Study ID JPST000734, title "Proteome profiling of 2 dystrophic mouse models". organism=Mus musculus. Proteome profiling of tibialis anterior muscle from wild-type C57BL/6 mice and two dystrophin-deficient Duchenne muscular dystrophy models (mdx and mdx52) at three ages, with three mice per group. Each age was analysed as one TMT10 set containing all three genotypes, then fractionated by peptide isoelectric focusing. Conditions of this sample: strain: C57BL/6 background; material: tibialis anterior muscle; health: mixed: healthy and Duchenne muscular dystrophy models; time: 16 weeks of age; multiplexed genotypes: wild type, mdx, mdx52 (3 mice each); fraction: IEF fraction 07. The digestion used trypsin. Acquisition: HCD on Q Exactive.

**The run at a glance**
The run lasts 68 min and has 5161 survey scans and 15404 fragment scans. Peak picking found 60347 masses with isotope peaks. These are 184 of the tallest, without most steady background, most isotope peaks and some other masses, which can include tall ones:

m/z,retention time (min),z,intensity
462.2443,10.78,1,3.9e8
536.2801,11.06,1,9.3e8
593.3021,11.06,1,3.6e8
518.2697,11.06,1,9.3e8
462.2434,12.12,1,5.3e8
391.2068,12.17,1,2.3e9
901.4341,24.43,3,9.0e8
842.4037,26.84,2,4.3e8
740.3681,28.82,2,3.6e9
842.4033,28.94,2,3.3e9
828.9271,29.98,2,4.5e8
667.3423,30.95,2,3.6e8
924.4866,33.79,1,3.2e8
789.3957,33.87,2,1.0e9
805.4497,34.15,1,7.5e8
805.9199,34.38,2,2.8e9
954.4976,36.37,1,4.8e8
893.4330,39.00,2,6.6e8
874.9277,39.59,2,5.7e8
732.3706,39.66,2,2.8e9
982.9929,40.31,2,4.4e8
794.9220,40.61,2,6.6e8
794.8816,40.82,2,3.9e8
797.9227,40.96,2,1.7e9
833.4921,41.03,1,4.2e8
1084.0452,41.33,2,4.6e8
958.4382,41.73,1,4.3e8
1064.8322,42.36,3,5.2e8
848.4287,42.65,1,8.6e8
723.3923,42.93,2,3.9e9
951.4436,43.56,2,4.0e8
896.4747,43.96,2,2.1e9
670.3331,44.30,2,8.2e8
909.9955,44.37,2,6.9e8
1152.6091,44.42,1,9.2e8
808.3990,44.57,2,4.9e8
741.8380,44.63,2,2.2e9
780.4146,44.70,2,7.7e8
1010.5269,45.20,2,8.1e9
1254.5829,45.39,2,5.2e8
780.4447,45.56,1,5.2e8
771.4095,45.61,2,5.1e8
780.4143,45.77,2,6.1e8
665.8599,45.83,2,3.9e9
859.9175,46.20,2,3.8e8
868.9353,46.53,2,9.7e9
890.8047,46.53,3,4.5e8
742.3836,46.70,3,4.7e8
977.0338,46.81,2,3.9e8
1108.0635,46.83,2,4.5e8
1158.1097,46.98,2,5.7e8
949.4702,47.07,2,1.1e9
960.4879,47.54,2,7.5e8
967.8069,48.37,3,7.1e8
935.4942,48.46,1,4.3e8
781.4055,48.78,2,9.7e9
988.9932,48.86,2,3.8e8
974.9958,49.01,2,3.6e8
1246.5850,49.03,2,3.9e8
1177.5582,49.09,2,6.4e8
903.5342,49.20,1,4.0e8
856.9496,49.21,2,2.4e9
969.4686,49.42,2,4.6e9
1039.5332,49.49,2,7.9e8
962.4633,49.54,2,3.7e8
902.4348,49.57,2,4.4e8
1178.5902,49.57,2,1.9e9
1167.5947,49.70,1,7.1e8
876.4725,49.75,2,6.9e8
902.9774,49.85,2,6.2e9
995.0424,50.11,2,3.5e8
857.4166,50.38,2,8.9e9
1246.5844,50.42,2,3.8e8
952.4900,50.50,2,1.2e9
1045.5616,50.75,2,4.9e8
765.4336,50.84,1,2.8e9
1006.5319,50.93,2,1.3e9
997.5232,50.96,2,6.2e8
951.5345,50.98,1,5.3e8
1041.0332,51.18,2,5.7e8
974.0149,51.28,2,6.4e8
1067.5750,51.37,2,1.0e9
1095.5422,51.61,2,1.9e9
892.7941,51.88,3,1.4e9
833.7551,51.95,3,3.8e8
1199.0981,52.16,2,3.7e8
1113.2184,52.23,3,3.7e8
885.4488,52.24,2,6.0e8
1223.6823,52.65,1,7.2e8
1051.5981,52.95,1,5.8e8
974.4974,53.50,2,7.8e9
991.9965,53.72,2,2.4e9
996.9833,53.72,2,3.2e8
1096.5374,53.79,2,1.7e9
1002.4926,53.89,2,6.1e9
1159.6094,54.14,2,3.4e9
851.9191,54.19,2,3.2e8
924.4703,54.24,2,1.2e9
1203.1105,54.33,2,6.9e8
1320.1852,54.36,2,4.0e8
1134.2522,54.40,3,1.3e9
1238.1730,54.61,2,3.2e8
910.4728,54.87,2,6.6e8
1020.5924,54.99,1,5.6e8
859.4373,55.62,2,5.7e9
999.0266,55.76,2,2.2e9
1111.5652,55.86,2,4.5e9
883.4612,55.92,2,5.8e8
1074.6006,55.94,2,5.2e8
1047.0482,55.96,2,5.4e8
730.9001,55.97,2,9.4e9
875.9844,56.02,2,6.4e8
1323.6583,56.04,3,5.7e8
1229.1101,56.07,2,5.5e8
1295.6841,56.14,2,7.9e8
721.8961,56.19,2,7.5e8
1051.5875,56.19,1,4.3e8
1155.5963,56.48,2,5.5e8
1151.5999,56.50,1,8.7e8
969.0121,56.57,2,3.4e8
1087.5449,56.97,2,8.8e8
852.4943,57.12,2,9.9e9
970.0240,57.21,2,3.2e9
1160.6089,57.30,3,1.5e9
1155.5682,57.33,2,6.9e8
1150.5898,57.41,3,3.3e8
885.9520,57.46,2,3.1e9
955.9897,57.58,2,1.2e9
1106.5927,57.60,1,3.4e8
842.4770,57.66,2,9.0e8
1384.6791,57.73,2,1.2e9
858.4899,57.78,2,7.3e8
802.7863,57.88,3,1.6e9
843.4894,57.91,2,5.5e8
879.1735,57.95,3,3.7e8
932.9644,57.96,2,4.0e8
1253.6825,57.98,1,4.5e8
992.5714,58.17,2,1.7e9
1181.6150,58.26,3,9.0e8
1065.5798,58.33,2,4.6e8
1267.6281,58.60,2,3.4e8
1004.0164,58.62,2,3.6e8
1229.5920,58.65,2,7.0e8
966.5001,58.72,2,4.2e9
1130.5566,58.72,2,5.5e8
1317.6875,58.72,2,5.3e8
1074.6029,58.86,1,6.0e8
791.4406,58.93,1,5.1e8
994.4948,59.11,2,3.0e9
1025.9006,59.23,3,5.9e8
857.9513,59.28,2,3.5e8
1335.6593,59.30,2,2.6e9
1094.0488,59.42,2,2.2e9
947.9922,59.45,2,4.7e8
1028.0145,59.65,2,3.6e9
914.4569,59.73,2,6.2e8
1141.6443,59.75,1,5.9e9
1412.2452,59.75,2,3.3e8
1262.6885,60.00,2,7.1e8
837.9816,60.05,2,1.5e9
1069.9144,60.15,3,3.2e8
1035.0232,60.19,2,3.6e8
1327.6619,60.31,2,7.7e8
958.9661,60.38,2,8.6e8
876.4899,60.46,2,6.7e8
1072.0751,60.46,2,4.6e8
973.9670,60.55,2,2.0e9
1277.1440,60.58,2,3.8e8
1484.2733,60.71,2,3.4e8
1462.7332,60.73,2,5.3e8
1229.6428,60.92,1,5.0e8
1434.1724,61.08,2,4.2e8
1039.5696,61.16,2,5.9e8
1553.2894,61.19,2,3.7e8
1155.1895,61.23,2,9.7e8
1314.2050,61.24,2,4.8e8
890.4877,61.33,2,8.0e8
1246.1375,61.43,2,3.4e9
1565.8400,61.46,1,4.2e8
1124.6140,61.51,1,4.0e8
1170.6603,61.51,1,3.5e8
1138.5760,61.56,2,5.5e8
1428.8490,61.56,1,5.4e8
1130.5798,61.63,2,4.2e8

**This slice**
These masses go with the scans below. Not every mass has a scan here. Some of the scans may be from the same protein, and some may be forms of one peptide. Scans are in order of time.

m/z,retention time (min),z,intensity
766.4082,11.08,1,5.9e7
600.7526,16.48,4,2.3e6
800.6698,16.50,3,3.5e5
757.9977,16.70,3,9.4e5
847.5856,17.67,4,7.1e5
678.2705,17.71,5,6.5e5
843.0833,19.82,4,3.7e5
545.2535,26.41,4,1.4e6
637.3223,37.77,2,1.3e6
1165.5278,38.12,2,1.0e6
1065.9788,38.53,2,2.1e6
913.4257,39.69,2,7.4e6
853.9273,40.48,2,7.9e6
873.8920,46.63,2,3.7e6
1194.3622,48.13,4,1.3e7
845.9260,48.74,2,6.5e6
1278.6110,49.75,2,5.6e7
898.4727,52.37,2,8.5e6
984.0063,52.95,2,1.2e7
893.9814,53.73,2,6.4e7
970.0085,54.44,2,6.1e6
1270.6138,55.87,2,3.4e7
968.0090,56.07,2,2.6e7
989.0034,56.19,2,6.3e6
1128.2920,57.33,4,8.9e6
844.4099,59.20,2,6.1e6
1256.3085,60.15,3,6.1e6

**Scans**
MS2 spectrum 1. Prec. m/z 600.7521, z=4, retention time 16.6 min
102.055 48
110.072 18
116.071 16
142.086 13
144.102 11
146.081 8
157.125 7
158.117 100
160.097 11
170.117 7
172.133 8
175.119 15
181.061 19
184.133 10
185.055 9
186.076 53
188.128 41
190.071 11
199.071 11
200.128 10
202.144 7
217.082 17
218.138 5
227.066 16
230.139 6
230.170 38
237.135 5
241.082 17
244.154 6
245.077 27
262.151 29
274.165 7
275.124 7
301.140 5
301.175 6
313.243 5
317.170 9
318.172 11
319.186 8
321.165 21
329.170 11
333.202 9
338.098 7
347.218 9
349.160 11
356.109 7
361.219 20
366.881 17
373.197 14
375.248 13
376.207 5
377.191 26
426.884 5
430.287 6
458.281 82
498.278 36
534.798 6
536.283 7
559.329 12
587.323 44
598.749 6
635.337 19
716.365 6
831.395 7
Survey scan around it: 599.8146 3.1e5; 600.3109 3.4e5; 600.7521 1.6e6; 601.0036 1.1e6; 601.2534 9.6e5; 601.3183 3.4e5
Annotation:
Imm-E: 102.06
Imm-H: 110.07
y1: 175.12
cleaved tag: 230.17
y2: 262.15
y5 2+: 318.17
y3: 361.22
a1: 430.29
b1: 458.28
y4: 498.28
a2: 559.33
b2: 587.32
y10 2+: 598.75
y5: 635.34
b3: 716.37
b4: 831.40
Top hit: [TMT6plex]-K[Succinyl]EEDEDESDEDDHHVSR (very likely)

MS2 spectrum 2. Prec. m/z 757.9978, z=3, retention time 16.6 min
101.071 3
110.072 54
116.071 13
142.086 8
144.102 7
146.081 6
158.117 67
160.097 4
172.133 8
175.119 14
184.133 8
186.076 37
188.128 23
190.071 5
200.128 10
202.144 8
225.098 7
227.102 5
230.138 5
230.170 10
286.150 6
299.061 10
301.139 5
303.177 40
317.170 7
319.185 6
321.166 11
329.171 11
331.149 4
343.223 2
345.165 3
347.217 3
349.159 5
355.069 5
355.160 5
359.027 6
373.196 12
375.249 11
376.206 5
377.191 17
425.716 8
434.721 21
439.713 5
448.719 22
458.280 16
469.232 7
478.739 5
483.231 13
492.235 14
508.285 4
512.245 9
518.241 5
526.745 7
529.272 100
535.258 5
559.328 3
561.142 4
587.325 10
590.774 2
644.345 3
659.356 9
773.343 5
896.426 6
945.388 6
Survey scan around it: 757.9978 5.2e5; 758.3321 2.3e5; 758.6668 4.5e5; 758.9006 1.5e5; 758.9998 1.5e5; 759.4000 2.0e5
Annotation:
Imm-Q: 101.07
Imm-H: 110.07
y1: 175.12
internal HS: 225.10
internal PE: 227.10
cleaved tag: 230.17
y2-NH3: 286.15
y2: 303.18
internal PEQ: 355.16
b5-H2O 2+: 439.71
b5 2+: 448.72
b1: 458.28
b6-H2O 2+: 483.23
b6 2+: 492.24
y4-NH3: 512.25
b7-H2O 2+: 526.75
y4: 529.27
a2: 559.33
b2: 587.33
b8-H2O 2+: 590.77
b3: 644.35
y6: 773.34
b5: 896.43
y8: 945.39
Top hit: [TMT6plex]-K[Succinyl]EGDHSSQEGDEDPEQR (very likely)

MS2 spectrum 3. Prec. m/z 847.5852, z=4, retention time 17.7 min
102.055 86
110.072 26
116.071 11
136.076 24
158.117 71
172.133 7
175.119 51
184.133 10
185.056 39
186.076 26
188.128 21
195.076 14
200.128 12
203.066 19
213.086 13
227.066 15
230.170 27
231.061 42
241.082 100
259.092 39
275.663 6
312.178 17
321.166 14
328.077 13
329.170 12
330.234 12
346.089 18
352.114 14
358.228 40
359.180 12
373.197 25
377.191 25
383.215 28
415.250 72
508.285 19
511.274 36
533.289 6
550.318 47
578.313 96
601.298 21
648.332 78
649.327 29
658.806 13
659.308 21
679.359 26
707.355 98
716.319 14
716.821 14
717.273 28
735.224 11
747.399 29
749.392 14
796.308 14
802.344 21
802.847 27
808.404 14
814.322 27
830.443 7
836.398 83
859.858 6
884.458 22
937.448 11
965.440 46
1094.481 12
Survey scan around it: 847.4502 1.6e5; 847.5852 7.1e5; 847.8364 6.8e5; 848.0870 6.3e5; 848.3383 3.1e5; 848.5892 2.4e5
Annotation:
Imm-E: 102.06
Imm-H: 110.07
Imm-Y: 136.08
y1: 175.12
internal DS-H2O: 185.06
internal DS: 203.07
cleaved tag: 230.17
internal DD: 231.06
internal EE-H2O: 241.08
internal EE: 259.09
y2: 312.18
a1: 330.23
internal DDD: 346.09
b1: 358.23
y3: 383.22
b2: 415.25
y4: 511.27
a3: 550.32
b3: 578.31
y10 2+: 601.30
y5: 648.33
y11 2+: 658.81
y11 2+ isotope: 659.31
a4: 679.36
b4: 707.36
y12 2+: 716.32
y12 2+ isotope: 716.82
y6: 747.40
y14 2+: 802.34
y14 2+ isotope: 802.85
a5: 808.40
b5: 836.40
y15 2+: 859.86
y7: 884.46
a6: 937.45
b6: 965.44
b7: 1094.48
Top hit: [TMT6plex]-QGYEEEEDDDDDDGDDDSTEHVHQAHR (near certain)

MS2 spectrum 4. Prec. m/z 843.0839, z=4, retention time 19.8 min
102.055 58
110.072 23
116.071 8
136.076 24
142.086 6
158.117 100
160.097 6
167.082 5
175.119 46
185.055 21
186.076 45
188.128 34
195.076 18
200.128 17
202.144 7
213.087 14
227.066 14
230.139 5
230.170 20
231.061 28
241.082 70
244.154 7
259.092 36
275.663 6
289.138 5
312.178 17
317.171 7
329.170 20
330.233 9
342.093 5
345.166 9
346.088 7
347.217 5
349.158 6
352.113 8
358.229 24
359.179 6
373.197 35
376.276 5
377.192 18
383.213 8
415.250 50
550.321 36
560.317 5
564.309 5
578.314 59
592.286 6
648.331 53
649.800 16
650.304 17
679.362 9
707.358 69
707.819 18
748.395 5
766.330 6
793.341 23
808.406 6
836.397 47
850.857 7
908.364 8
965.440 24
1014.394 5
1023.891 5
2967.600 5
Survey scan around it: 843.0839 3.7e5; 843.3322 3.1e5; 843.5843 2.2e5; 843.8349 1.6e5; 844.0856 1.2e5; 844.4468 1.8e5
Annotation:
Imm-E: 102.06
Imm-H: 110.07
Imm-Y: 136.08
y1: 175.12
internal DS[Dehydrated]: 185.06
cleaved tag: 230.17
internal DD: 231.06
internal EE-H2O: 241.08
internal EE: 259.09
y2: 312.18
a1: 330.23
internal DDD: 346.09
b1: 358.23
y3: 383.21
b2: 415.25
a3: 550.32
b3: 578.31
y10 2+: 592.29
y5: 648.33
y11 2+: 649.80
y11 2+ isotope: 650.30
a4: 679.36
b4: 707.36
y14 2+: 793.34
a5: 808.41
b5: 836.40
y15 2+: 850.86
y16 2+: 908.36
b6: 965.44
y18-H2O 2+: 1014.39
Top hit: [TMT6plex]-QGYEEEEDDDDDDGDDDS[Dehydrated]TEHVHQAHR (long shot); [TMT6plex]-QGYEEEEDDDDDDGDDDST[Dehydrated]EHVHQAHR (long shot); [TMT6plex]-QGYEEEEDDDDDDGDDDSTE[Dehydrated]HVHQAHR (long shot); [TMT6plex]-QGYEEEEDDDDDDGDDD[Dehydrated]STEHVHQAHR (long shot)

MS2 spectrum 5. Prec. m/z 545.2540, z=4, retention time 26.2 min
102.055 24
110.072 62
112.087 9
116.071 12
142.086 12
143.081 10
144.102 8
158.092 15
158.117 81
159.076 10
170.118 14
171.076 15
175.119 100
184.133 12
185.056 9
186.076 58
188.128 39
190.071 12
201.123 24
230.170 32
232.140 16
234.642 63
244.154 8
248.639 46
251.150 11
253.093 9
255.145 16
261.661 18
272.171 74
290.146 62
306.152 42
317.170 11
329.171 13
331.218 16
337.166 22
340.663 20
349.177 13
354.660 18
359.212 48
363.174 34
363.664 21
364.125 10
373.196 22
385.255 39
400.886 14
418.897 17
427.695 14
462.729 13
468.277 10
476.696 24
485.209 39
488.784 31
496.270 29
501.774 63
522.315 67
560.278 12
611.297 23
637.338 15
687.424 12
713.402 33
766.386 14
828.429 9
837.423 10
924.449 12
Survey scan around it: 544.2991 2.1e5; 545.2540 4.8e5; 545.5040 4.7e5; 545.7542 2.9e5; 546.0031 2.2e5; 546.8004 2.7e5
Annotation:
Imm-E: 102.06
Imm-H: 110.07
Imm-R-NH3: 112.09
y1-NH3: 158.09
internal SA: 159.08
y1: 175.12
cleaved tag: 230.17
b2 2+: 248.64
internal HL: 251.15
internal HD: 253.09
y2-NH3: 255.15
y4 2+: 261.66
y2: 272.17
b3 2+: 306.15
a1: 331.22
b4-NH3 2+: 354.66
b1: 359.21
b4 2+: 363.17
y3: 385.26
b5 2+: 427.70
y8 2+: 462.73
a2: 468.28
b6-NH3 2+: 476.70
b6 2+: 485.21
b2: 496.27
y4: 522.32
b3: 611.30
y5: 637.34
y6: 766.39
y7: 837.42
y8: 924.45
Top hit: [TMT6plex]-EHDNEDLGDSAEN[Deamidated]HLPR (near certain)

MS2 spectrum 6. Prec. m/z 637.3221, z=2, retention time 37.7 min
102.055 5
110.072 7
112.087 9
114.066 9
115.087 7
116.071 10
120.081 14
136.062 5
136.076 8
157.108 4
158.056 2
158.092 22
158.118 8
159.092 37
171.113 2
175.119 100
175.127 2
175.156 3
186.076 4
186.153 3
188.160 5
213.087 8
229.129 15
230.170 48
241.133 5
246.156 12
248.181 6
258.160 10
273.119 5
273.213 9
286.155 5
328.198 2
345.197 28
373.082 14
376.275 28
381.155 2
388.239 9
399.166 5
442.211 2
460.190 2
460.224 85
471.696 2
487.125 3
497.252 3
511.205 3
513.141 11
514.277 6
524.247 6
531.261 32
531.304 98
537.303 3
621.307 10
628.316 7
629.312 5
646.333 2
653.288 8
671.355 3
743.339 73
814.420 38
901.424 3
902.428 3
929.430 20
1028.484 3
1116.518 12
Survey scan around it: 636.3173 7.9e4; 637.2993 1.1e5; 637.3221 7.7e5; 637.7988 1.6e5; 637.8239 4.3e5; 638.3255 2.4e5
Annotation:
Imm-R-NH3: 112.09
y1-H2O: 157.11
y1-NH3: 158.09
Imm-W: 159.09
internal VA: 171.11
y1: 175.12
internal PD: 213.09
y2-NH3: 229.13
cleaved tag: 230.17
y2: 246.16
internal WV-CO: 258.16
internal WV: 286.16
y3-NH3: 328.20
b1: 345.20
internal PDW: 399.17
b2-H2O: 442.21
b2: 460.22
y4-NH3: 514.28
b3: 531.26
y4: 531.30
b4: 628.32
y5: 646.33
b5: 743.34
y7: 814.42
b7: 1028.48
Top hit: [TMT6plex]-DDAPDWVAR (near certain)

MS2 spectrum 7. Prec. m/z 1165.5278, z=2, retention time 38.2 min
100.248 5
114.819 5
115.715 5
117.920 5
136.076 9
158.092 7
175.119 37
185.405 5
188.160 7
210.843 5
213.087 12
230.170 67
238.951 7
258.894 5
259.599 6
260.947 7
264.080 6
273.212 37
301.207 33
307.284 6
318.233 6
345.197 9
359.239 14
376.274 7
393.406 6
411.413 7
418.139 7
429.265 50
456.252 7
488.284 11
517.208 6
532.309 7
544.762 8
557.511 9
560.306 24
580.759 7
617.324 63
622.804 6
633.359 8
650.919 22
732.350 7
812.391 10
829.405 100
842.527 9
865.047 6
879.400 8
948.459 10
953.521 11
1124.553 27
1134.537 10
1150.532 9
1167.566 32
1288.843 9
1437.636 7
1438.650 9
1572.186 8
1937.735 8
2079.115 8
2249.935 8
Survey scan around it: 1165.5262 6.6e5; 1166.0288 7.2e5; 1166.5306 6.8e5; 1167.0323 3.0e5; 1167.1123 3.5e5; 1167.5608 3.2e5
Annotation:
Imm-Y: 136.08
y1-NH3: 158.09
y1: 175.12
internal DP: 213.09
cleaved tag: 230.17
a1: 273.21
b1: 301.21
y3: 359.24
b2: 429.27
y4: 488.28
a3: 532.31
b3: 560.31
y5: 617.32
y6: 732.35
y7: 829.41
b7: 948.46
Top hit: [TMT6plex]-AQMTGTEYM[Oxidation]QDPDEEALR (near certain)

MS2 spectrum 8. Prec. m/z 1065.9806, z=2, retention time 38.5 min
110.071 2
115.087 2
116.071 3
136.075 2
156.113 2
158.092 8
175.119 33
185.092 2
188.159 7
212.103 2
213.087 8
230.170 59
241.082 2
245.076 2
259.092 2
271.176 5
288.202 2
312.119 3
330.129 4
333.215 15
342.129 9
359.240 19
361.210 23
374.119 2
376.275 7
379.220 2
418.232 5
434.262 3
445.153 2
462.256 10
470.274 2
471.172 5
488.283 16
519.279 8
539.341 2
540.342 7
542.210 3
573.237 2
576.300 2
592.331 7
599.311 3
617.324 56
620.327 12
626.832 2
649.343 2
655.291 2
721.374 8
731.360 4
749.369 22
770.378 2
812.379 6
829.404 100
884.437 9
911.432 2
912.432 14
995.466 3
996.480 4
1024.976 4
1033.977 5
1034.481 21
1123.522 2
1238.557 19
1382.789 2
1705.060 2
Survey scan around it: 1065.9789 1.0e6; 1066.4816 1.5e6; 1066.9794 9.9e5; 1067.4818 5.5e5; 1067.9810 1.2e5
Against scan 7, this peptide measures about 199.09 Da lighter. The peaks in common include that scan's y1, y3, y4, y5 and y7. Shifted by that mass: that scan's b3 to 361.21 (b1 here), b7 to 749.37 (b5 here).
Annotation:
Imm-Y: 136.08
y1-NH3: 158.09
y1: 175.12
internal DP-CO: 185.09
internal DP: 213.09
cleaved tag: 230.17
internal EE-H2O: 241.08
internal DE: 245.08
internal EE: 259.09
y2-NH3: 271.18
y2: 288.20
internal EEA-H2O: 312.12
internal EEA: 330.13
a1: 333.22
internal PDE: 342.13
y3: 359.24
b1: 361.21
internal DEE: 374.12
a2: 434.26
internal DEEA: 445.15
b2: 462.26
y4-H2O: 470.27
internal PDEE: 471.17
y4: 488.28
b3: 519.28
internal PDEEA: 542.21
a4: 592.33
y5-H2O: 599.31
y5: 617.32
b4: 620.33
internal PDEEAL: 655.29
a5: 721.37
b5-H2O: 731.36
b5: 749.37
y7-NH3: 812.38
y7: 829.40
a6: 884.44
b6: 912.43
b7-CH4SO: 995.47
precursor-CH4SO 2+: 1033.98
b8-CH4SO: 1123.52
b9-CH4SO: 1238.56
Top hit: [TMT6plex]-MTGTEYM[Oxidation]QDPDEEALR (near certain)

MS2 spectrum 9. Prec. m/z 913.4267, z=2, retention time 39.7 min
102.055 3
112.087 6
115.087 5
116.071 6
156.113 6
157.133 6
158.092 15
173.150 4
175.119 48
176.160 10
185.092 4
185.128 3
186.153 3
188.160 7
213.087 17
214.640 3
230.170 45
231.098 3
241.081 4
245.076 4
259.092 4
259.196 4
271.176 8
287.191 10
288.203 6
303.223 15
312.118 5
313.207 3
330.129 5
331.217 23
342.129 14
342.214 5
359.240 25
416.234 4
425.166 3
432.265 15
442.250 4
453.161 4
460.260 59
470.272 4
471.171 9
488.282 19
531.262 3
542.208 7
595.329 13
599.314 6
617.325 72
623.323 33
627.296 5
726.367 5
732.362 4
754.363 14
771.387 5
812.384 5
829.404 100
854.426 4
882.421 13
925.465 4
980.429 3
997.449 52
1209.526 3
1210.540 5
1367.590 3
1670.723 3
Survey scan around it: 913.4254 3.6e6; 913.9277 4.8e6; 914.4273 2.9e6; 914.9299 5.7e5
Against scan 8, this peptide measures about 305.11 Da lighter. Recurring here: that scan's y1, y2, y3, y4, y5 and y7.
Annotation:
Imm-E: 102.06
Imm-R-NH3: 112.09
internal AL-CO: 157.13
y1-NH3: 158.09
y1: 175.12
internal DP-CO: 185.09
internal AL: 185.13
internal DP: 213.09
cleaved tag: 230.17
internal EE-CO: 231.10
internal EE-H2O: 241.08
internal DE: 245.08
internal EE: 259.09
y2-NH3: 271.18
y2: 288.20
a1: 303.22
internal EEA-H2O: 312.12
internal EEA: 330.13
b1: 331.22
internal PDE: 342.13
y3-NH3: 342.21
y3: 359.24
a2: 432.27
b2-H2O: 442.25
b2: 460.26
y4-H2O: 470.27
internal PDEE: 471.17
y4: 488.28
internal PDEEA: 542.21
a3: 595.33
y5-H2O: 599.31
y5: 617.33
b3: 623.32
a4: 726.37
b4: 754.36
y7-NH3: 812.38
y7: 829.40
a5: 854.43
b5: 882.42
b6-NH3: 980.43
b6: 997.45
b8: 1209.53
Top hit: [TMT6plex]-TEYMQDPDEEALR (near certain)

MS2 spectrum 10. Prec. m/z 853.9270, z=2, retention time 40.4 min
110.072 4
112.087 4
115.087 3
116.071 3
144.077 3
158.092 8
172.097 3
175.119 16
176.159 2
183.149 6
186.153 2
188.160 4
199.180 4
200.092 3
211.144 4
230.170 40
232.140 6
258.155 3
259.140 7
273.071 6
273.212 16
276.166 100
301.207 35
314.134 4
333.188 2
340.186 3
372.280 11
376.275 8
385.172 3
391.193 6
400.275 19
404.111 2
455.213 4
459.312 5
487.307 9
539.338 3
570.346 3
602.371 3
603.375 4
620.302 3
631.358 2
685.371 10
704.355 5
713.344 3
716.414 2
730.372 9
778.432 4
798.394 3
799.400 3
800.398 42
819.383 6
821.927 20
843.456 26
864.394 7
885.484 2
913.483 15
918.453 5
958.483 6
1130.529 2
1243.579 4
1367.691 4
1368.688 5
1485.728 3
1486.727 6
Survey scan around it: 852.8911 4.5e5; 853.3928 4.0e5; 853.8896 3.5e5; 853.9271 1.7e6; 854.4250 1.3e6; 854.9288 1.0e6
Annotation:
Imm-R-NH3: 112.09
y1-NH3: 158.09
y1: 175.12
internal IP-CO: 183.15
internal IP: 211.14
cleaved tag: 230.17
y2-H2O: 258.16
y2-NH3: 259.14
a1: 273.21
y2: 276.17
b1: 301.21
internal PIE: 340.19
a2: 372.28
y3: 391.19
b2: 400.28
internal PIED: 455.21
a3: 459.31
b3: 487.31
b4-CH4SO: 570.35
b5-CH4SO: 685.37
y6-NH3: 713.34
y6: 730.37
b6-CH4SO: 800.40
precursor-CH4SO 2+: 821.93
y7: 843.46
b6: 864.39
b7-CH4SO: 913.48
y8: 958.48
y11-CH4SO: 1243.58
b11-CH4SO: 1367.69
b11-CH4SO isotope: 1368.69
Top hit: [TMT6plex]-AVSM[Oxidation]DDIPIEDTR (near certain)

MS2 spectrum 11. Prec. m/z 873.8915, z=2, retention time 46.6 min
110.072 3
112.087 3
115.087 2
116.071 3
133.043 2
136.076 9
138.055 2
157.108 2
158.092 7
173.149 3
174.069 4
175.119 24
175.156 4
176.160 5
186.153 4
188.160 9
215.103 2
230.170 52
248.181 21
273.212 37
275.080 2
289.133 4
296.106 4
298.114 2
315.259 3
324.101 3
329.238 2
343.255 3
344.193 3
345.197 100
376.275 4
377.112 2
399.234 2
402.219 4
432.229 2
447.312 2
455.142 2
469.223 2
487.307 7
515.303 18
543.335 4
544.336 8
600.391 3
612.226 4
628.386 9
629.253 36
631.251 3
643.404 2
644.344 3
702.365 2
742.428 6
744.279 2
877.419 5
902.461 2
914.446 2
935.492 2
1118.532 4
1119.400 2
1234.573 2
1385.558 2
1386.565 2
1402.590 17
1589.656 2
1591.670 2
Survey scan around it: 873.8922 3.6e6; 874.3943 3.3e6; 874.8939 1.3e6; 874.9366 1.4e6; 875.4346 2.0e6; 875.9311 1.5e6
Annotation:
Imm-R-NH3: 112.09
Imm-C(cam): 133.04
Imm-Y: 136.08
y1-H2O: 157.11
y1-NH3: 158.09
y1: 175.12
cleaved tag: 230.17
internal NC[Carbamidomethyl]: 275.08
y2-NH3: 289.13
internal C[Carbamidomethyl]Y-CO: 296.11
internal C[Carbamidomethyl]Y: 324.10
b1: 345.20
internal C[Carbamidomethyl]TD: 377.11
b2: 402.22
internal C[Carbamidomethyl]YM: 455.14
y3: 469.22
a3: 487.31
b3: 515.30
a4: 600.39
y4-NH3: 612.23
b4: 628.39
y4: 629.25
b5: 742.43
y5: 744.28
b6: 902.46
b8: 1118.53
y8: 1119.40
y11-NH3: 1385.56
y11-NH3 isotope: 1386.57
y11: 1402.59
Top hit: [TMT6plex]-N[Deamidated]GLLNC[Carbamidomethyl]TDC[Carbamidomethyl]YMR (near certain)

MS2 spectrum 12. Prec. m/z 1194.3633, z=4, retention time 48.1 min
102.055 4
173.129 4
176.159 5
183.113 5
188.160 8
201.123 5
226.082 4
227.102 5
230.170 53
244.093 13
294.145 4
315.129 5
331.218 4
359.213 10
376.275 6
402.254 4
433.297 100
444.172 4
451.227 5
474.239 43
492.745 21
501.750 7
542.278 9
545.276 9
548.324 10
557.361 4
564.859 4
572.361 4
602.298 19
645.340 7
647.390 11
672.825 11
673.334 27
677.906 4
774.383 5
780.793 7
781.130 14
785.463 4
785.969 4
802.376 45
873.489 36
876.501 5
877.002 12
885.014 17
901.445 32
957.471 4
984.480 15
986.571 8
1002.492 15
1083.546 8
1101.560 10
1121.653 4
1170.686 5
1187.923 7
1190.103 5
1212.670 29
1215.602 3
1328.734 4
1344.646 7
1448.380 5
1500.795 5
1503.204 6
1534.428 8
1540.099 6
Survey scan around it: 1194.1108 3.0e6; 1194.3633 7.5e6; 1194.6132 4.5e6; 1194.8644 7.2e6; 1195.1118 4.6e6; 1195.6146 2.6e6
Annotation:
Imm-E: 102.06
internal VT-CO: 173.13
internal VT-H2O: 183.11
internal VT: 201.12
internal NE-H2O: 226.08
internal PE: 227.10
cleaved tag: 230.17
internal NE: 244.09
internal NEA: 315.13
a1: 331.22
b1: 359.21
y1: 376.28
y2: 433.30
internal NEAE: 444.17
b2: 474.24
b3: 545.28
y3: 548.32
internal QAK[TMT6plex]: 557.36
internal DVK[TMT6plex]: 572.36
b4: 602.30
a5: 645.34
y4: 647.39
b5: 673.33
a6: 774.38
y15 3+: 780.79
y15 3+ isotope: 781.13
y10 2+: 785.46
y10 2+ isotope: 785.97
b6: 802.38
y6: 873.49
y12-NH3 2+: 876.50
y12-NH3 2+ isotope: 877.00
y12 2+: 885.01
b7: 901.45
b8-H2O: 984.48
y7: 986.57
b8: 1002.49
b9-H2O: 1083.55
b9: 1101.56
y15 2+: 1170.69
b27 3+: 1187.92
y9: 1212.67
b10: 1215.60
b11: 1344.65
b24 2+: 1503.20
Top hit: [TMT6plex]-EDAGAEVTVNEAETESQEEADVK[TMT6plex]DQAK[TMT6plex]PELPEVDGK[TMT6plex] selected as M+1 (near certain)

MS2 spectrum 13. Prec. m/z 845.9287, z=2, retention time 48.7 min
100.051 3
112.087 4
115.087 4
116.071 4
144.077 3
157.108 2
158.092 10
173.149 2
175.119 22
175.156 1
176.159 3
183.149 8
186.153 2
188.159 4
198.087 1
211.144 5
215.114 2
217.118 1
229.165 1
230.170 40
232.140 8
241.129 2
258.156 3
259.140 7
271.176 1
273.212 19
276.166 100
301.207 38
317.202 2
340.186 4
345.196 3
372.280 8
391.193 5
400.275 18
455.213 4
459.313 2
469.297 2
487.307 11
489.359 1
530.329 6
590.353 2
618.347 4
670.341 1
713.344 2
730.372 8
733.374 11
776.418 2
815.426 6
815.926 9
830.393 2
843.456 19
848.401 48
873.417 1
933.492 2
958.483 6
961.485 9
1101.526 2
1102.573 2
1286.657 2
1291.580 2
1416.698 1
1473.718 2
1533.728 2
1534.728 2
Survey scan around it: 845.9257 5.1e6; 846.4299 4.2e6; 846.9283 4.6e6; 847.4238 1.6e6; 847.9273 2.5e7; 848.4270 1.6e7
Compared with scan 10, this peptide measures about 16.00 Da lighter. The peaks in common include that scan's b2, b3, y1, y2, y3, y6, y7 and y8. Shifted by that mass: that scan's b6 to 848.40.
Annotation:
Imm-R-NH3: 112.09
y1-H2O: 157.11
y1-NH3: 158.09
y1: 175.12
internal IP-CO: 183.15
internal IP: 211.14
cleaved tag: 230.17
y2-H2O: 258.16
y2-NH3: 259.14
a1: 273.21
y2: 276.17
b1: 301.21
internal PIE: 340.19
a2: 372.28
y3: 391.19
b2: 400.28
internal PIED: 455.21
a3: 459.31
b3-H2O: 469.30
b3: 487.31
a4: 590.35
b4: 618.35
y6-NH3: 713.34
y6: 730.37
b5: 733.37
b6-H2O: 830.39
y7: 843.46
b6: 848.40
a7: 933.49
y8: 958.48
b7: 961.49
y11: 1291.58
Top hit: [TMT6plex]-AVSMDDIPIEDTR (near certain)

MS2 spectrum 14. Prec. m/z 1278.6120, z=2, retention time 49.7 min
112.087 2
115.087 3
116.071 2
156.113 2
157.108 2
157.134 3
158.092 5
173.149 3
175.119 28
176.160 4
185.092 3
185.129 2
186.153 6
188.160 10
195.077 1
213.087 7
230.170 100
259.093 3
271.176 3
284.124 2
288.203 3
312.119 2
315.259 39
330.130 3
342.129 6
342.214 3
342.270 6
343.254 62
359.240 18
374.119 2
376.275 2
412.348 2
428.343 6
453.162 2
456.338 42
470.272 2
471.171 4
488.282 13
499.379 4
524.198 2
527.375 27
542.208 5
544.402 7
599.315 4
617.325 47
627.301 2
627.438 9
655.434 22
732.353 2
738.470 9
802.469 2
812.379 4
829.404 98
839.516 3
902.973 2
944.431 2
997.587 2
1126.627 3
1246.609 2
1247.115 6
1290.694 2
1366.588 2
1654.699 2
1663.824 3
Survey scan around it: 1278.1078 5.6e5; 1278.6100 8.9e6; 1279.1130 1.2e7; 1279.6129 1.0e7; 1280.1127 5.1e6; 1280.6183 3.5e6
Compared with scan 7, the neutral mass is about 226.17 Da heavier. Shared peaks include that scan's y1, y3, y4, y5, y6 and y7. Moved by the same mass: that scan's b1 to 527.38 (b3 here), b2 to 655.43 (b4 here).
Annotation:
Imm-R-NH3: 112.09
y1-H2O: 157.11
internal LA-CO: 157.13
y1-NH3: 158.09
y1: 175.12
internal DP-CO: 185.09
internal LA: 185.13
internal DP: 213.09
cleaved tag: 230.17
internal EE: 259.09
y2-NH3: 271.18
y2: 288.20
internal EEA-H2O: 312.12
a1: 315.26
internal EEA: 330.13
internal PDE: 342.13
y3-NH3: 342.21
b1: 343.25
y3: 359.24
internal DEE: 374.12
a2: 428.34
b2: 456.34
y4-H2O: 470.27
internal PDEE: 471.17
y4: 488.28
a3: 499.38
b3: 527.38
internal PDEEA: 542.21
y5-H2O: 599.32
y5: 617.33
a4: 627.44
b4: 655.43
y6: 732.35
b5-CH4SO: 738.47
b5: 802.47
y7-NH3: 812.38
y7: 829.40
b6-CH4SO: 839.52
y8: 944.43
b8-CH4SO: 997.59
b9-CH4SO: 1126.63
precursor-CH4SO 2+: 1246.61
precursor-CH4SO 2+ isotope: 1247.12
y11: 1366.59
b13-CH4SO: 1663.82
Top hit: [TMT6plex]-ILAQM[Oxidation]TGTEYMQDPDEEALR (near certain)

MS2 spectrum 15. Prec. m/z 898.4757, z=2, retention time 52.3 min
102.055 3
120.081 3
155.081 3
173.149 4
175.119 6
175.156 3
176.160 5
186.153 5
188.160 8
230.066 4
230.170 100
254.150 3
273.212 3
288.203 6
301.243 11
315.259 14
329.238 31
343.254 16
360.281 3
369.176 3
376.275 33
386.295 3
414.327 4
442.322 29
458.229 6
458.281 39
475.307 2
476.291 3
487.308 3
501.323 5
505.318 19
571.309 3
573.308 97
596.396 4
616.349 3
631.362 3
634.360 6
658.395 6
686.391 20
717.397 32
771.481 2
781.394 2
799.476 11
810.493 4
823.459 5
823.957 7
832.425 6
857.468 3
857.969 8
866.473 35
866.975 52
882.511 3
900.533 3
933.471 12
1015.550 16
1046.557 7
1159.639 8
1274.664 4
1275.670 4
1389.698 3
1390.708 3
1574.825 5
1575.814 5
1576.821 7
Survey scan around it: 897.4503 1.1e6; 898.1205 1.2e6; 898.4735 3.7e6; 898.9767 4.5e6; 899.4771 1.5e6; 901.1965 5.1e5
Annotation:
Imm-E: 102.06
cleaved tag: 230.17
a1: 315.26
b1: 343.25
y1: 376.28
b2: 458.28
y2-H2O: 487.31
y2: 505.32
b3: 573.31
y3-H2O: 616.35
y3: 634.36
a4: 658.40
b4: 686.39
y4-CH4SO: 717.40
a5: 771.48
y4: 781.39
b5: 799.48
y5-CH4SO: 832.43
precursor-CH4SO 2+: 866.47
precursor-CH4SO 2+ isotope: 866.98
b6-H2O: 882.51
y6-CH4SO: 933.47
b7: 1015.55
y7-CH4SO: 1046.56
y8-CH4SO: 1159.64
y9-CH4SO: 1274.66
y9-CH4SO isotope: 1275.67
y10-CH4SO: 1389.70
y10-CH4SO isotope: 1390.71
Top hit: [TMT6plex]-LDDILTDM[Oxidation]EEK[TMT6plex] (near certain)

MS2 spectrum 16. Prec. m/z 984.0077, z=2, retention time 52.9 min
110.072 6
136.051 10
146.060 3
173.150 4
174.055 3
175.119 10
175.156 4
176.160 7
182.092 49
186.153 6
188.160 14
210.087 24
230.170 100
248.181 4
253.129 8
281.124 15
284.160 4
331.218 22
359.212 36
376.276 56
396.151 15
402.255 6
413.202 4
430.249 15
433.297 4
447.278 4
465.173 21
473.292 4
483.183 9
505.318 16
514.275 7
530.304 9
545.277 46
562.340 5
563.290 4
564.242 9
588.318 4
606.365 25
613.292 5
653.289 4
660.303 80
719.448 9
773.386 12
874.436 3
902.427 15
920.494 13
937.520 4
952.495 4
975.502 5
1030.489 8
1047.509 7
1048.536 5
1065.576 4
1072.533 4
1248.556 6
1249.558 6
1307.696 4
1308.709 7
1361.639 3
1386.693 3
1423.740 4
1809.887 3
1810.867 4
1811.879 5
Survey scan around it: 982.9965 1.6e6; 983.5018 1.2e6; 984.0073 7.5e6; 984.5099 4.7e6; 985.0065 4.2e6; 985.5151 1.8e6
Annotation:
cleaved tag: 230.17
a1: 331.22
b1: 359.21
y1: 376.28
a2: 402.26
b2: 430.25
y2: 505.32
b3: 545.28
y3: 606.37
b4: 660.30
y4: 719.45
b5: 773.39
a6: 874.44
b6: 902.43
y5-NH3: 920.49
y5: 937.52
b7: 1030.49
y6: 1065.58
b8: 1248.56
b8 isotope: 1249.56
y8: 1307.70
b9: 1361.64
Top hit: [TMT6plex]-EADDLEQW[Dioxidation]ITEK[TMT6plex] (very likely)

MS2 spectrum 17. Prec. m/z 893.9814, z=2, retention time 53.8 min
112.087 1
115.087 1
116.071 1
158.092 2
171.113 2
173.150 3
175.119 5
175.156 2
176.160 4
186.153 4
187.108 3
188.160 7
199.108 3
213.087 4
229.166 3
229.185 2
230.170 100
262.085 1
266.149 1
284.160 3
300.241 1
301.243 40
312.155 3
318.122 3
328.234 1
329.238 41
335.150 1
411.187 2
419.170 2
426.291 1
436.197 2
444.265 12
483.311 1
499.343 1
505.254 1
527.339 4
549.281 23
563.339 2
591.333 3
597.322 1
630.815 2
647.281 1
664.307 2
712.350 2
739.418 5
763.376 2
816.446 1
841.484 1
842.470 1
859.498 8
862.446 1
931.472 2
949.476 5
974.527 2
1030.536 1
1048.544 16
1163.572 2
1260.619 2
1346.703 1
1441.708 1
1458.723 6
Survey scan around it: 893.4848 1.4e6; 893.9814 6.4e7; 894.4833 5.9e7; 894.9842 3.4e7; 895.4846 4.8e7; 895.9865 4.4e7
Annotation:
Imm-R-NH3: 112.09
y1-NH3: 158.09
internal PT-CO: 171.11
y1: 175.12
internal VS: 187.11
internal PT: 199.11
internal PN[Deamidated]: 213.09
cleaved tag: 230.17
internal TC[Carbamidomethyl]: 262.09
a1: 301.24
internal PN[Deamidated]V: 312.16
y2-NH3: 318.12
b1: 329.24
y2: 335.15
internal PTPN[Deamidated]: 411.19
y3-NH3: 419.17
b2: 426.29
y3: 436.20
a3: 499.34
b3: 527.34
y4: 549.28
internal PN[Deamidated]VSVV: 597.32
y11 2+: 630.82
y5-NH3: 647.28
y5: 664.31
b5: 739.42
y6: 763.38
y7: 862.45
y8-H2O: 931.47
y8: 949.48
y9-H2O: 1030.54
y9: 1048.54
y10: 1163.57
y11: 1260.62
y13-NH3: 1441.71
y13: 1458.72
Top hit: [TMT6plex]-VPTPN[Deamidated]VSVVDLTC[Carbamidomethyl]R (near certain)

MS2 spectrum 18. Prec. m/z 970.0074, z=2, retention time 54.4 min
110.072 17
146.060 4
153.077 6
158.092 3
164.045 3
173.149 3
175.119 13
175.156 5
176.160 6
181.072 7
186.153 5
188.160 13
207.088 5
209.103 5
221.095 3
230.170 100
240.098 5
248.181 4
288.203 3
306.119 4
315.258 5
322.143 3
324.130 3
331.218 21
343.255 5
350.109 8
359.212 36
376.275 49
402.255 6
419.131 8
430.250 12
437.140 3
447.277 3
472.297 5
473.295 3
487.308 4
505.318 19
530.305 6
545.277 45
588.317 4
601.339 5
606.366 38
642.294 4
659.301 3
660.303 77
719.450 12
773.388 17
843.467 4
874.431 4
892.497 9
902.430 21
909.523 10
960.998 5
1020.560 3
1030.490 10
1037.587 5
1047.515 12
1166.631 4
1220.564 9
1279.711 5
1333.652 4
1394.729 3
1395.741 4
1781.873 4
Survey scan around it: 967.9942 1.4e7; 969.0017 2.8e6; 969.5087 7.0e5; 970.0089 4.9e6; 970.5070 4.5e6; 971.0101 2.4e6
Against scan 16, the neutral mass is about 28.00 Da lighter. Recurring here: scan 16's b4, b5, b6, b7, y1, y2, y3 and y4. Shifted by that mass: that scan's b8 to 1220.56, b9 to 1333.65, y5 to 909.52, y6 to 1037.59, y8 to 1279.71.
Annotation:
cleaved tag: 230.17
a1: 331.22
b1: 359.21
y1: 376.28
a2: 402.26
b2: 430.25
y2-H2O: 487.31
y2: 505.32
b3: 545.28
y3: 606.37
b4-H2O: 642.29
b4: 660.30
y4: 719.45
b5: 773.39
a6: 874.43
y5-NH3: 892.50
b6: 902.43
y5: 909.52
precursor-H2O 2+: 961.00
y6-NH3: 1020.56
b7: 1030.49
y6: 1037.59
y7: 1166.63
b8: 1220.56
y8: 1279.71
b9: 1333.65
y9: 1394.73
y9 isotope: 1395.74
Top hit: [TMT6plex]-EADDLEQW[Trp->Kynurenin]ITEK[TMT6plex] (very likely)

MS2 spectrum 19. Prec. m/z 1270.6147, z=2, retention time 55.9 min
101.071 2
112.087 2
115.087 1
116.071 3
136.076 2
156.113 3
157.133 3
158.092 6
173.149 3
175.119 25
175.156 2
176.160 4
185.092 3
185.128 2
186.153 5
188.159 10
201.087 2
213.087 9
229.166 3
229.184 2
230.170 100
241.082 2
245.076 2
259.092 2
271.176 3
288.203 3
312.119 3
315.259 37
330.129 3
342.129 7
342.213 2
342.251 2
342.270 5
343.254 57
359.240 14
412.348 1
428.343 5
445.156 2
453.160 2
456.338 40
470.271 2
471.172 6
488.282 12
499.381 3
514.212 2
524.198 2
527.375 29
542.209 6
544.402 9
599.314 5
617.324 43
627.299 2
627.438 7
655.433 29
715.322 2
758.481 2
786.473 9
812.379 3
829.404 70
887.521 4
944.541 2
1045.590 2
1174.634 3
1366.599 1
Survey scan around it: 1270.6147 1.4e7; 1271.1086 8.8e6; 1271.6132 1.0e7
Relative to scan 14, this peptide measures about 15.99 Da lighter. Recurring here: that scan's b4, y1, y2, y3, y4, y5, y7 and y11. Moved by the same mass: that scan's b5 to 786.47.
Annotation:
Imm-Q: 101.07
Imm-R-NH3: 112.09
Imm-Y: 136.08
internal LA-CO: 157.13
y1-NH3: 158.09
y1: 175.12
internal DP-CO: 185.09
internal LA: 185.13
internal EA: 201.09
internal DP: 213.09
cleaved tag: 230.17
internal EE-H2O: 241.08
internal DE: 245.08
internal EE: 259.09
y2-NH3: 271.18
y2: 288.20
internal EEA-H2O: 312.12
a1: 315.26
internal EEA: 330.13
internal PDE: 342.13
y3-NH3: 342.21
b1: 343.25
y3: 359.24
a2: 428.34
internal DEEA: 445.16
b2: 456.34
y4-H2O: 470.27
internal PDEE: 471.17
y4: 488.28
a3: 499.38
b3: 527.38
internal PDEEA: 542.21
y5-H2O: 599.31
y5: 617.32
a4: 627.44
b4: 655.43
y6-NH3: 715.32
a5: 758.48
b5: 786.47
y7-NH3: 812.38
y7: 829.40
b6: 887.52
b7: 944.54
b8: 1045.59
b9: 1174.63
y11: 1366.60
Top hit: [TMT6plex]-ILAQMTGTEYMQDPDEEALR (near certain)

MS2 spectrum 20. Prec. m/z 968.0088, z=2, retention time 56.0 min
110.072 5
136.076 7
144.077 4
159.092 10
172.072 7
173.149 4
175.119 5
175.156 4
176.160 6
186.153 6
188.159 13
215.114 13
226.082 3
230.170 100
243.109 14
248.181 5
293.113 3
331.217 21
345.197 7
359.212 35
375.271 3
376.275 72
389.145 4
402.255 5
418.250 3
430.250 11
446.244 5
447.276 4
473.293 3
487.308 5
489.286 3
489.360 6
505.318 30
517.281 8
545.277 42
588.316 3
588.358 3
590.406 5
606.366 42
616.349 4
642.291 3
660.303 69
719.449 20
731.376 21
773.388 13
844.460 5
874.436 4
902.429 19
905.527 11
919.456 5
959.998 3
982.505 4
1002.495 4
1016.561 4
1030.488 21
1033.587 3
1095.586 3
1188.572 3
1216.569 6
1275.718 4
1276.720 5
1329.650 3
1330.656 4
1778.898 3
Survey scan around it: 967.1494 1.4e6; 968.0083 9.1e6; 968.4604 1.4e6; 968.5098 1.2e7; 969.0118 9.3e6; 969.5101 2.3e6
Relative to scan 18, the neutral mass is about 4.00 Da lighter. Recurring here: that scan's b4, b5, b6, b7, y1, y2, y3 and y4. Shifted by that mass: scan 18's b8 to 1216.57, b9 to 1329.65, y5 to 905.53, y6 to 1033.59, y8 to 1275.72.
Annotation:
Imm-W: 159.09
cleaved tag: 230.17
a1: 331.22
b1: 359.21
y1: 376.28
a2: 402.26
b2: 430.25
y2-H2O: 487.31
y2: 505.32
a3: 517.28
b3: 545.28
y3-H2O: 588.36
y3: 606.37
b4-H2O: 642.29
b4: 660.30
y4: 719.45
b5: 773.39
a6: 874.44
b6: 902.43
y5: 905.53
a7: 1002.50
y6-NH3: 1016.56
b7: 1030.49
y6: 1033.59
a8: 1188.57
b8: 1216.57
y8: 1275.72
y8 isotope: 1276.72
b9: 1329.65
b9 isotope: 1330.66
Top hit: [TMT6plex]-EADDLEQWITEK[TMT6plex] (near certain)

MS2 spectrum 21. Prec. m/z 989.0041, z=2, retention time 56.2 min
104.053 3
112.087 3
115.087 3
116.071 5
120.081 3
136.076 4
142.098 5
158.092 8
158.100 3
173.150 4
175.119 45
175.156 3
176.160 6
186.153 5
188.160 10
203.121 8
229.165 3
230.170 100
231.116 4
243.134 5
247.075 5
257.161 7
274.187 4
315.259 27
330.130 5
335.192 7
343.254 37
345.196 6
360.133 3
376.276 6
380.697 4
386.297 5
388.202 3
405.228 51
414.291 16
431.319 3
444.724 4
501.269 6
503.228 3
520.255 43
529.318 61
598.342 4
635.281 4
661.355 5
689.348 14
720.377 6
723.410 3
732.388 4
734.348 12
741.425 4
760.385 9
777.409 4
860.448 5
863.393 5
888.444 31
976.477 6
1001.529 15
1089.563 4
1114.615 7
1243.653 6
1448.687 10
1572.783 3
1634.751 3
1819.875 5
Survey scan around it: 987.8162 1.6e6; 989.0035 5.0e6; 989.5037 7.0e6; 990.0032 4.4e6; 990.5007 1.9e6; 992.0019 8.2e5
Annotation:
Imm-M: 104.05
Imm-R-NH3: 112.09
y1-NH3: 158.09
y1: 175.12
internal MV-CO: 203.12
cleaved tag: 230.17
internal MV: 231.12
internal LE: 243.13
internal DM: 247.08
y2-NH3: 257.16
y2: 274.19
a1: 315.26
internal VDD: 330.13
b1: 343.25
internal C[Carbamidomethyl]AQ: 360.13
a2: 386.30
y3-NH3: 388.20
y3: 405.23
b2: 414.29
y4-NH3: 503.23
y4: 520.26
b3: 529.32
y5: 635.28
a4: 661.36
b4: 689.35
a5: 732.39
y6: 734.35
b5: 760.39
a6: 860.45
y7: 863.39
b6: 888.44
y8: 976.48
b7: 1001.53
y9: 1089.56
b8: 1114.62
b9: 1243.65
y12: 1448.69
b12: 1572.78
y14: 1634.75
Top hit: [TMT6plex]-LADC[Carbamidomethyl]AQLLEVDDMVR (near certain)

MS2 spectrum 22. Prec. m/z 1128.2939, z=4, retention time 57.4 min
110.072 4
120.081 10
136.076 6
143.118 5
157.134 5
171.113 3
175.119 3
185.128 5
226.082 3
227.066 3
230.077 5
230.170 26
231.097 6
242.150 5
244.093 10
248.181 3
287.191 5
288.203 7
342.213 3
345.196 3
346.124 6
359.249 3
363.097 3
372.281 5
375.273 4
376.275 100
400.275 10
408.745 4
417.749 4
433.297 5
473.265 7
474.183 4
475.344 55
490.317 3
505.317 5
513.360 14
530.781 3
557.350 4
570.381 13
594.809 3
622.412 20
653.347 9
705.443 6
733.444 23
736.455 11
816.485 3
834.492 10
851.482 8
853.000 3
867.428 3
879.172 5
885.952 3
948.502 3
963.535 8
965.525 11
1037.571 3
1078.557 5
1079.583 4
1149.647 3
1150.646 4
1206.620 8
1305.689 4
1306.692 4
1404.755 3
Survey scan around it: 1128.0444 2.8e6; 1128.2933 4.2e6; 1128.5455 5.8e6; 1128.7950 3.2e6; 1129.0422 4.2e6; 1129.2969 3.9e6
Annotation:
Imm-H: 110.07
Imm-F: 120.08
Imm-Y: 136.08
internal LG-CO: 143.12
internal IA-CO: 157.13
internal LG: 171.11
internal IA: 185.13
internal ND: 230.08
cleaved tag: 230.17
internal TE: 231.10
internal AGI: 242.15
internal DQ: 244.09
b1: 287.19
internal TED: 346.12
y1-NH3: 359.25
internal SC[Carbamidomethyl]D: 363.10
a2: 372.28
y1: 376.28
b2: 400.28
internal TEDQ: 474.18
y2: 475.34
b3: 513.36
b4: 570.38
y3: 622.41
b5: 733.44
y4: 736.46
b6-H2O: 816.49
b6: 834.49
y5: 851.48
y6-NH3: 948.50
b7: 963.54
y6: 965.53
b8: 1078.56
y8: 1149.65
y8 isotope: 1150.65
b9: 1206.62
b10: 1305.69
b10 isotope: 1306.69
b11: 1404.76
Top hit: [TMT6plex]-GILGYTEDQVVSC[Carbamidomethyl]DFN[Deamidated]SNSHSSTFDAGAGIALNDNFVK[TMT6plex] selected as M+1 (toss-up); [TMT6plex]-GILGYTEDQVVSC[Carbamidomethyl]DFNSN[Deamidated]SHSSTFDAGAGIALNDNFVK[TMT6plex] selected as M+1 (toss-up)

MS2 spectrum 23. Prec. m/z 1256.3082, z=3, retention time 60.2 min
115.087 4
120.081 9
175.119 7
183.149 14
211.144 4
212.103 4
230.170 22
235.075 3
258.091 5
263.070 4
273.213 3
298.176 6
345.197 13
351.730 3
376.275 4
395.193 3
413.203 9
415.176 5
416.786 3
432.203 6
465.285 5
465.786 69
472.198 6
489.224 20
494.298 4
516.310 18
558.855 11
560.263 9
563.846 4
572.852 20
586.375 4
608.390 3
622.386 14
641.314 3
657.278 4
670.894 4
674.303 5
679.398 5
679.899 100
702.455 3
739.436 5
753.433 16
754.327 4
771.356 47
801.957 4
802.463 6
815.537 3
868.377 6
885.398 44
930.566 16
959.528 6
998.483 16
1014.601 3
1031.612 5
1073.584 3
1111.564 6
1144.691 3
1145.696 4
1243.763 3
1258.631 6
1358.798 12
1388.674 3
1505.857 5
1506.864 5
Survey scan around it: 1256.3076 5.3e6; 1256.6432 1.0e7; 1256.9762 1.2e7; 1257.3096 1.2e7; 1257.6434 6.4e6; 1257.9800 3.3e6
Annotation:
Imm-F: 120.08
y1: 175.12
internal PI-CO: 183.15
internal PI: 211.14
internal NP: 212.10
cleaved tag: 230.17
internal M[Oxidation]S: 235.08
internal PC[Carbamidomethyl]: 258.09
internal DM[Oxidation]: 263.07
internal PIS: 298.18
b1: 345.20
b2 2+: 351.73
internal PISD: 413.20
y3-NH3: 415.18
y3: 432.20
b4 2+: 465.79
y4-NH3: 472.20
y4: 489.22
b5 2+: 516.31
y5: 560.26
b6-H2O 2+: 563.85
b6 2+: 572.85
internal K[TMT6plex]LD: 586.38
b7 2+: 622.39
internal PISDLD: 641.31
y6-NH3: 657.28
b8-H2O 2+: 670.89
y6: 674.30
b8 2+: 679.90
b2: 702.46
b9 2+: 753.43
y7-NH3: 754.33
y7: 771.36
b10 2+: 801.96
b10 2+ isotope: 802.46
b3: 815.54
y8-NH3: 868.38
y8: 885.40
b4: 930.57
b13 2+: 959.53
y9: 998.48
b5: 1031.61
b15 2+: 1073.58
y10: 1111.56
b6: 1144.69
b6 isotope: 1145.70
b7: 1243.76
y11: 1258.63
b8: 1358.80
b9: 1505.86
b9 isotope: 1506.86
Top hit: [TMT6plex]-DK[TMT6plex]LDTLVDFPISDLDM[Oxidation]SEFLINPNAGPC[Carbamidomethyl]R (near certain)

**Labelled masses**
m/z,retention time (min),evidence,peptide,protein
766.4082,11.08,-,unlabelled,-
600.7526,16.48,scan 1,[TMT6plex]-K[Succinyl]EEDEDESDEDDHHVSR,Hrc
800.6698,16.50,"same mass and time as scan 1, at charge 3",[TMT6plex]-K[Succinyl]EEDEDESDEDDHHVSR,Hrc
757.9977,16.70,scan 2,[TMT6plex]-K[Succinyl]EGDHSSQEGDEDPEQR,Hrc
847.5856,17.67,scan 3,[TMT6plex]-QGYEEEEDDDDDDGDDDSTEHVHQAHR,Hrc
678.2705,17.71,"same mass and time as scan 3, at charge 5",[TMT6plex]-QGYEEEEDDDDDDGDDDSTEHVHQAHR,Hrc
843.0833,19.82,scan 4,[TMT6plex]-QGYEEEEDDDDDDGDDDS[Dehydrated]TEHVHQAHR (site uncertain),Hrc
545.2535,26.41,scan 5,[TMT6plex]-EHDNEDLGDSAEN[Deamidated]HLPR,Hrc
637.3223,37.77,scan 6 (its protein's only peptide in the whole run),[TMT6plex]-DDAPDWVAR,Ppat (rests on one peptide)
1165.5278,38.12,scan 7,[TMT6plex]-AQMTGTEYM[Oxidation]QDPDEEALR,Ldb3
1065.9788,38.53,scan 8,[TMT6plex]-MTGTEYM[Oxidation]QDPDEEALR,Ldb3
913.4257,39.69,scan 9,[TMT6plex]-TEYMQDPDEEALR,Ldb3
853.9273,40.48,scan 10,[TMT6plex]-AVSM[Oxidation]DDIPIEDTR,Rcsd1
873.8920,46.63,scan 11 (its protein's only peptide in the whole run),[TMT6plex]-N[Deamidated]GLLNC[Carbamidomethyl]TDC[Carbamidomethyl]YMR,Limch1 (rests on one peptide)
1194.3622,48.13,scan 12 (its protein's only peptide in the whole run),[TMT6plex]-EDAGAEVTVNEAETESQEEADVK[TMT6plex]DQAK[TMT6plex]PELPEVDGK[TMT6plex] selected as M+1,Smtnl1 (rests on one peptide)
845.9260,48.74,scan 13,[TMT6plex]-AVSMDDIPIEDTR,Rcsd1
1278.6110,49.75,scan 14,[TMT6plex]-ILAQM[Oxidation]TGTEYMQDPDEEALR,Ldb3
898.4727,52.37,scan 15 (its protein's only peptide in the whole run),[TMT6plex]-LDDILTDM[Oxidation]EEK[TMT6plex],Phykpl (rests on one peptide)
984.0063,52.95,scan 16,[TMT6plex]-EADDLEQW[Dioxidation]ITEK[TMT6plex],Sptb
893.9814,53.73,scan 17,[TMT6plex]-VPTPN[Deamidated]VSVVDLTC[Carbamidomethyl]R,Gapdh (or a close relative)
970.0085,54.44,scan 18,[TMT6plex]-EADDLEQW[Trp->Kynurenin]ITEK[TMT6plex],Sptb
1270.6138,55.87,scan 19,[TMT6plex]-ILAQMTGTEYMQDPDEEALR,Ldb3
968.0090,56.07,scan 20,[TMT6plex]-EADDLEQWITEK[TMT6plex],Sptb
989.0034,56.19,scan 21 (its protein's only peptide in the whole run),[TMT6plex]-LADC[Carbamidomethyl]AQLLEVDDMVR,Smtnl1 (rests on one peptide)
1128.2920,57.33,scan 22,[TMT6plex]-GILGYTEDQVVSC[Carbamidomethyl]DFN[Deamidated]SNSHSSTFDAGAGIALNDNFVK[TMT6plex] selected as M+1 (uncertain),Gapdh
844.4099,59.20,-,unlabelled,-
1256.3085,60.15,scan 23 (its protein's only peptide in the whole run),[TMT6plex]-DK[TMT6plex]LDTLVDFPISDLDM[Oxidation]SEFLINPNAGPC[Carbamidomethyl]R,Usp15 (rests on one peptide)

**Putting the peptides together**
- Scans 1, 2, 3, 4 and 5: 4 peptides of Histidine rich calcium binding protein (Hrc, G5E8J6). These scans cover residues 120-136, 317-333, 337-363 and 522-538 of its 738 residues.
- Scans 7, 8, 9, 14 and 19: 4 peptides of LIM domain-binding protein 3 (Ldb3, Q9JKS4). These scans cover residues 274-293 of its 723 residues.
- Scans 12 and 21: 2 peptides of Smoothelin-like protein 1 (Smtnl1, Q99LM3). These scans cover residues 166-201 and 414-428 of its 459 residues.
- Scans 17 and 22: 2 peptides of Glyceraldehyde-3-phosphate dehydrogenase (Gapdh, P16858). These scans cover residues 233-246 and 270-307 of its 333 residues. 1 of the peptides could also come from a close relative.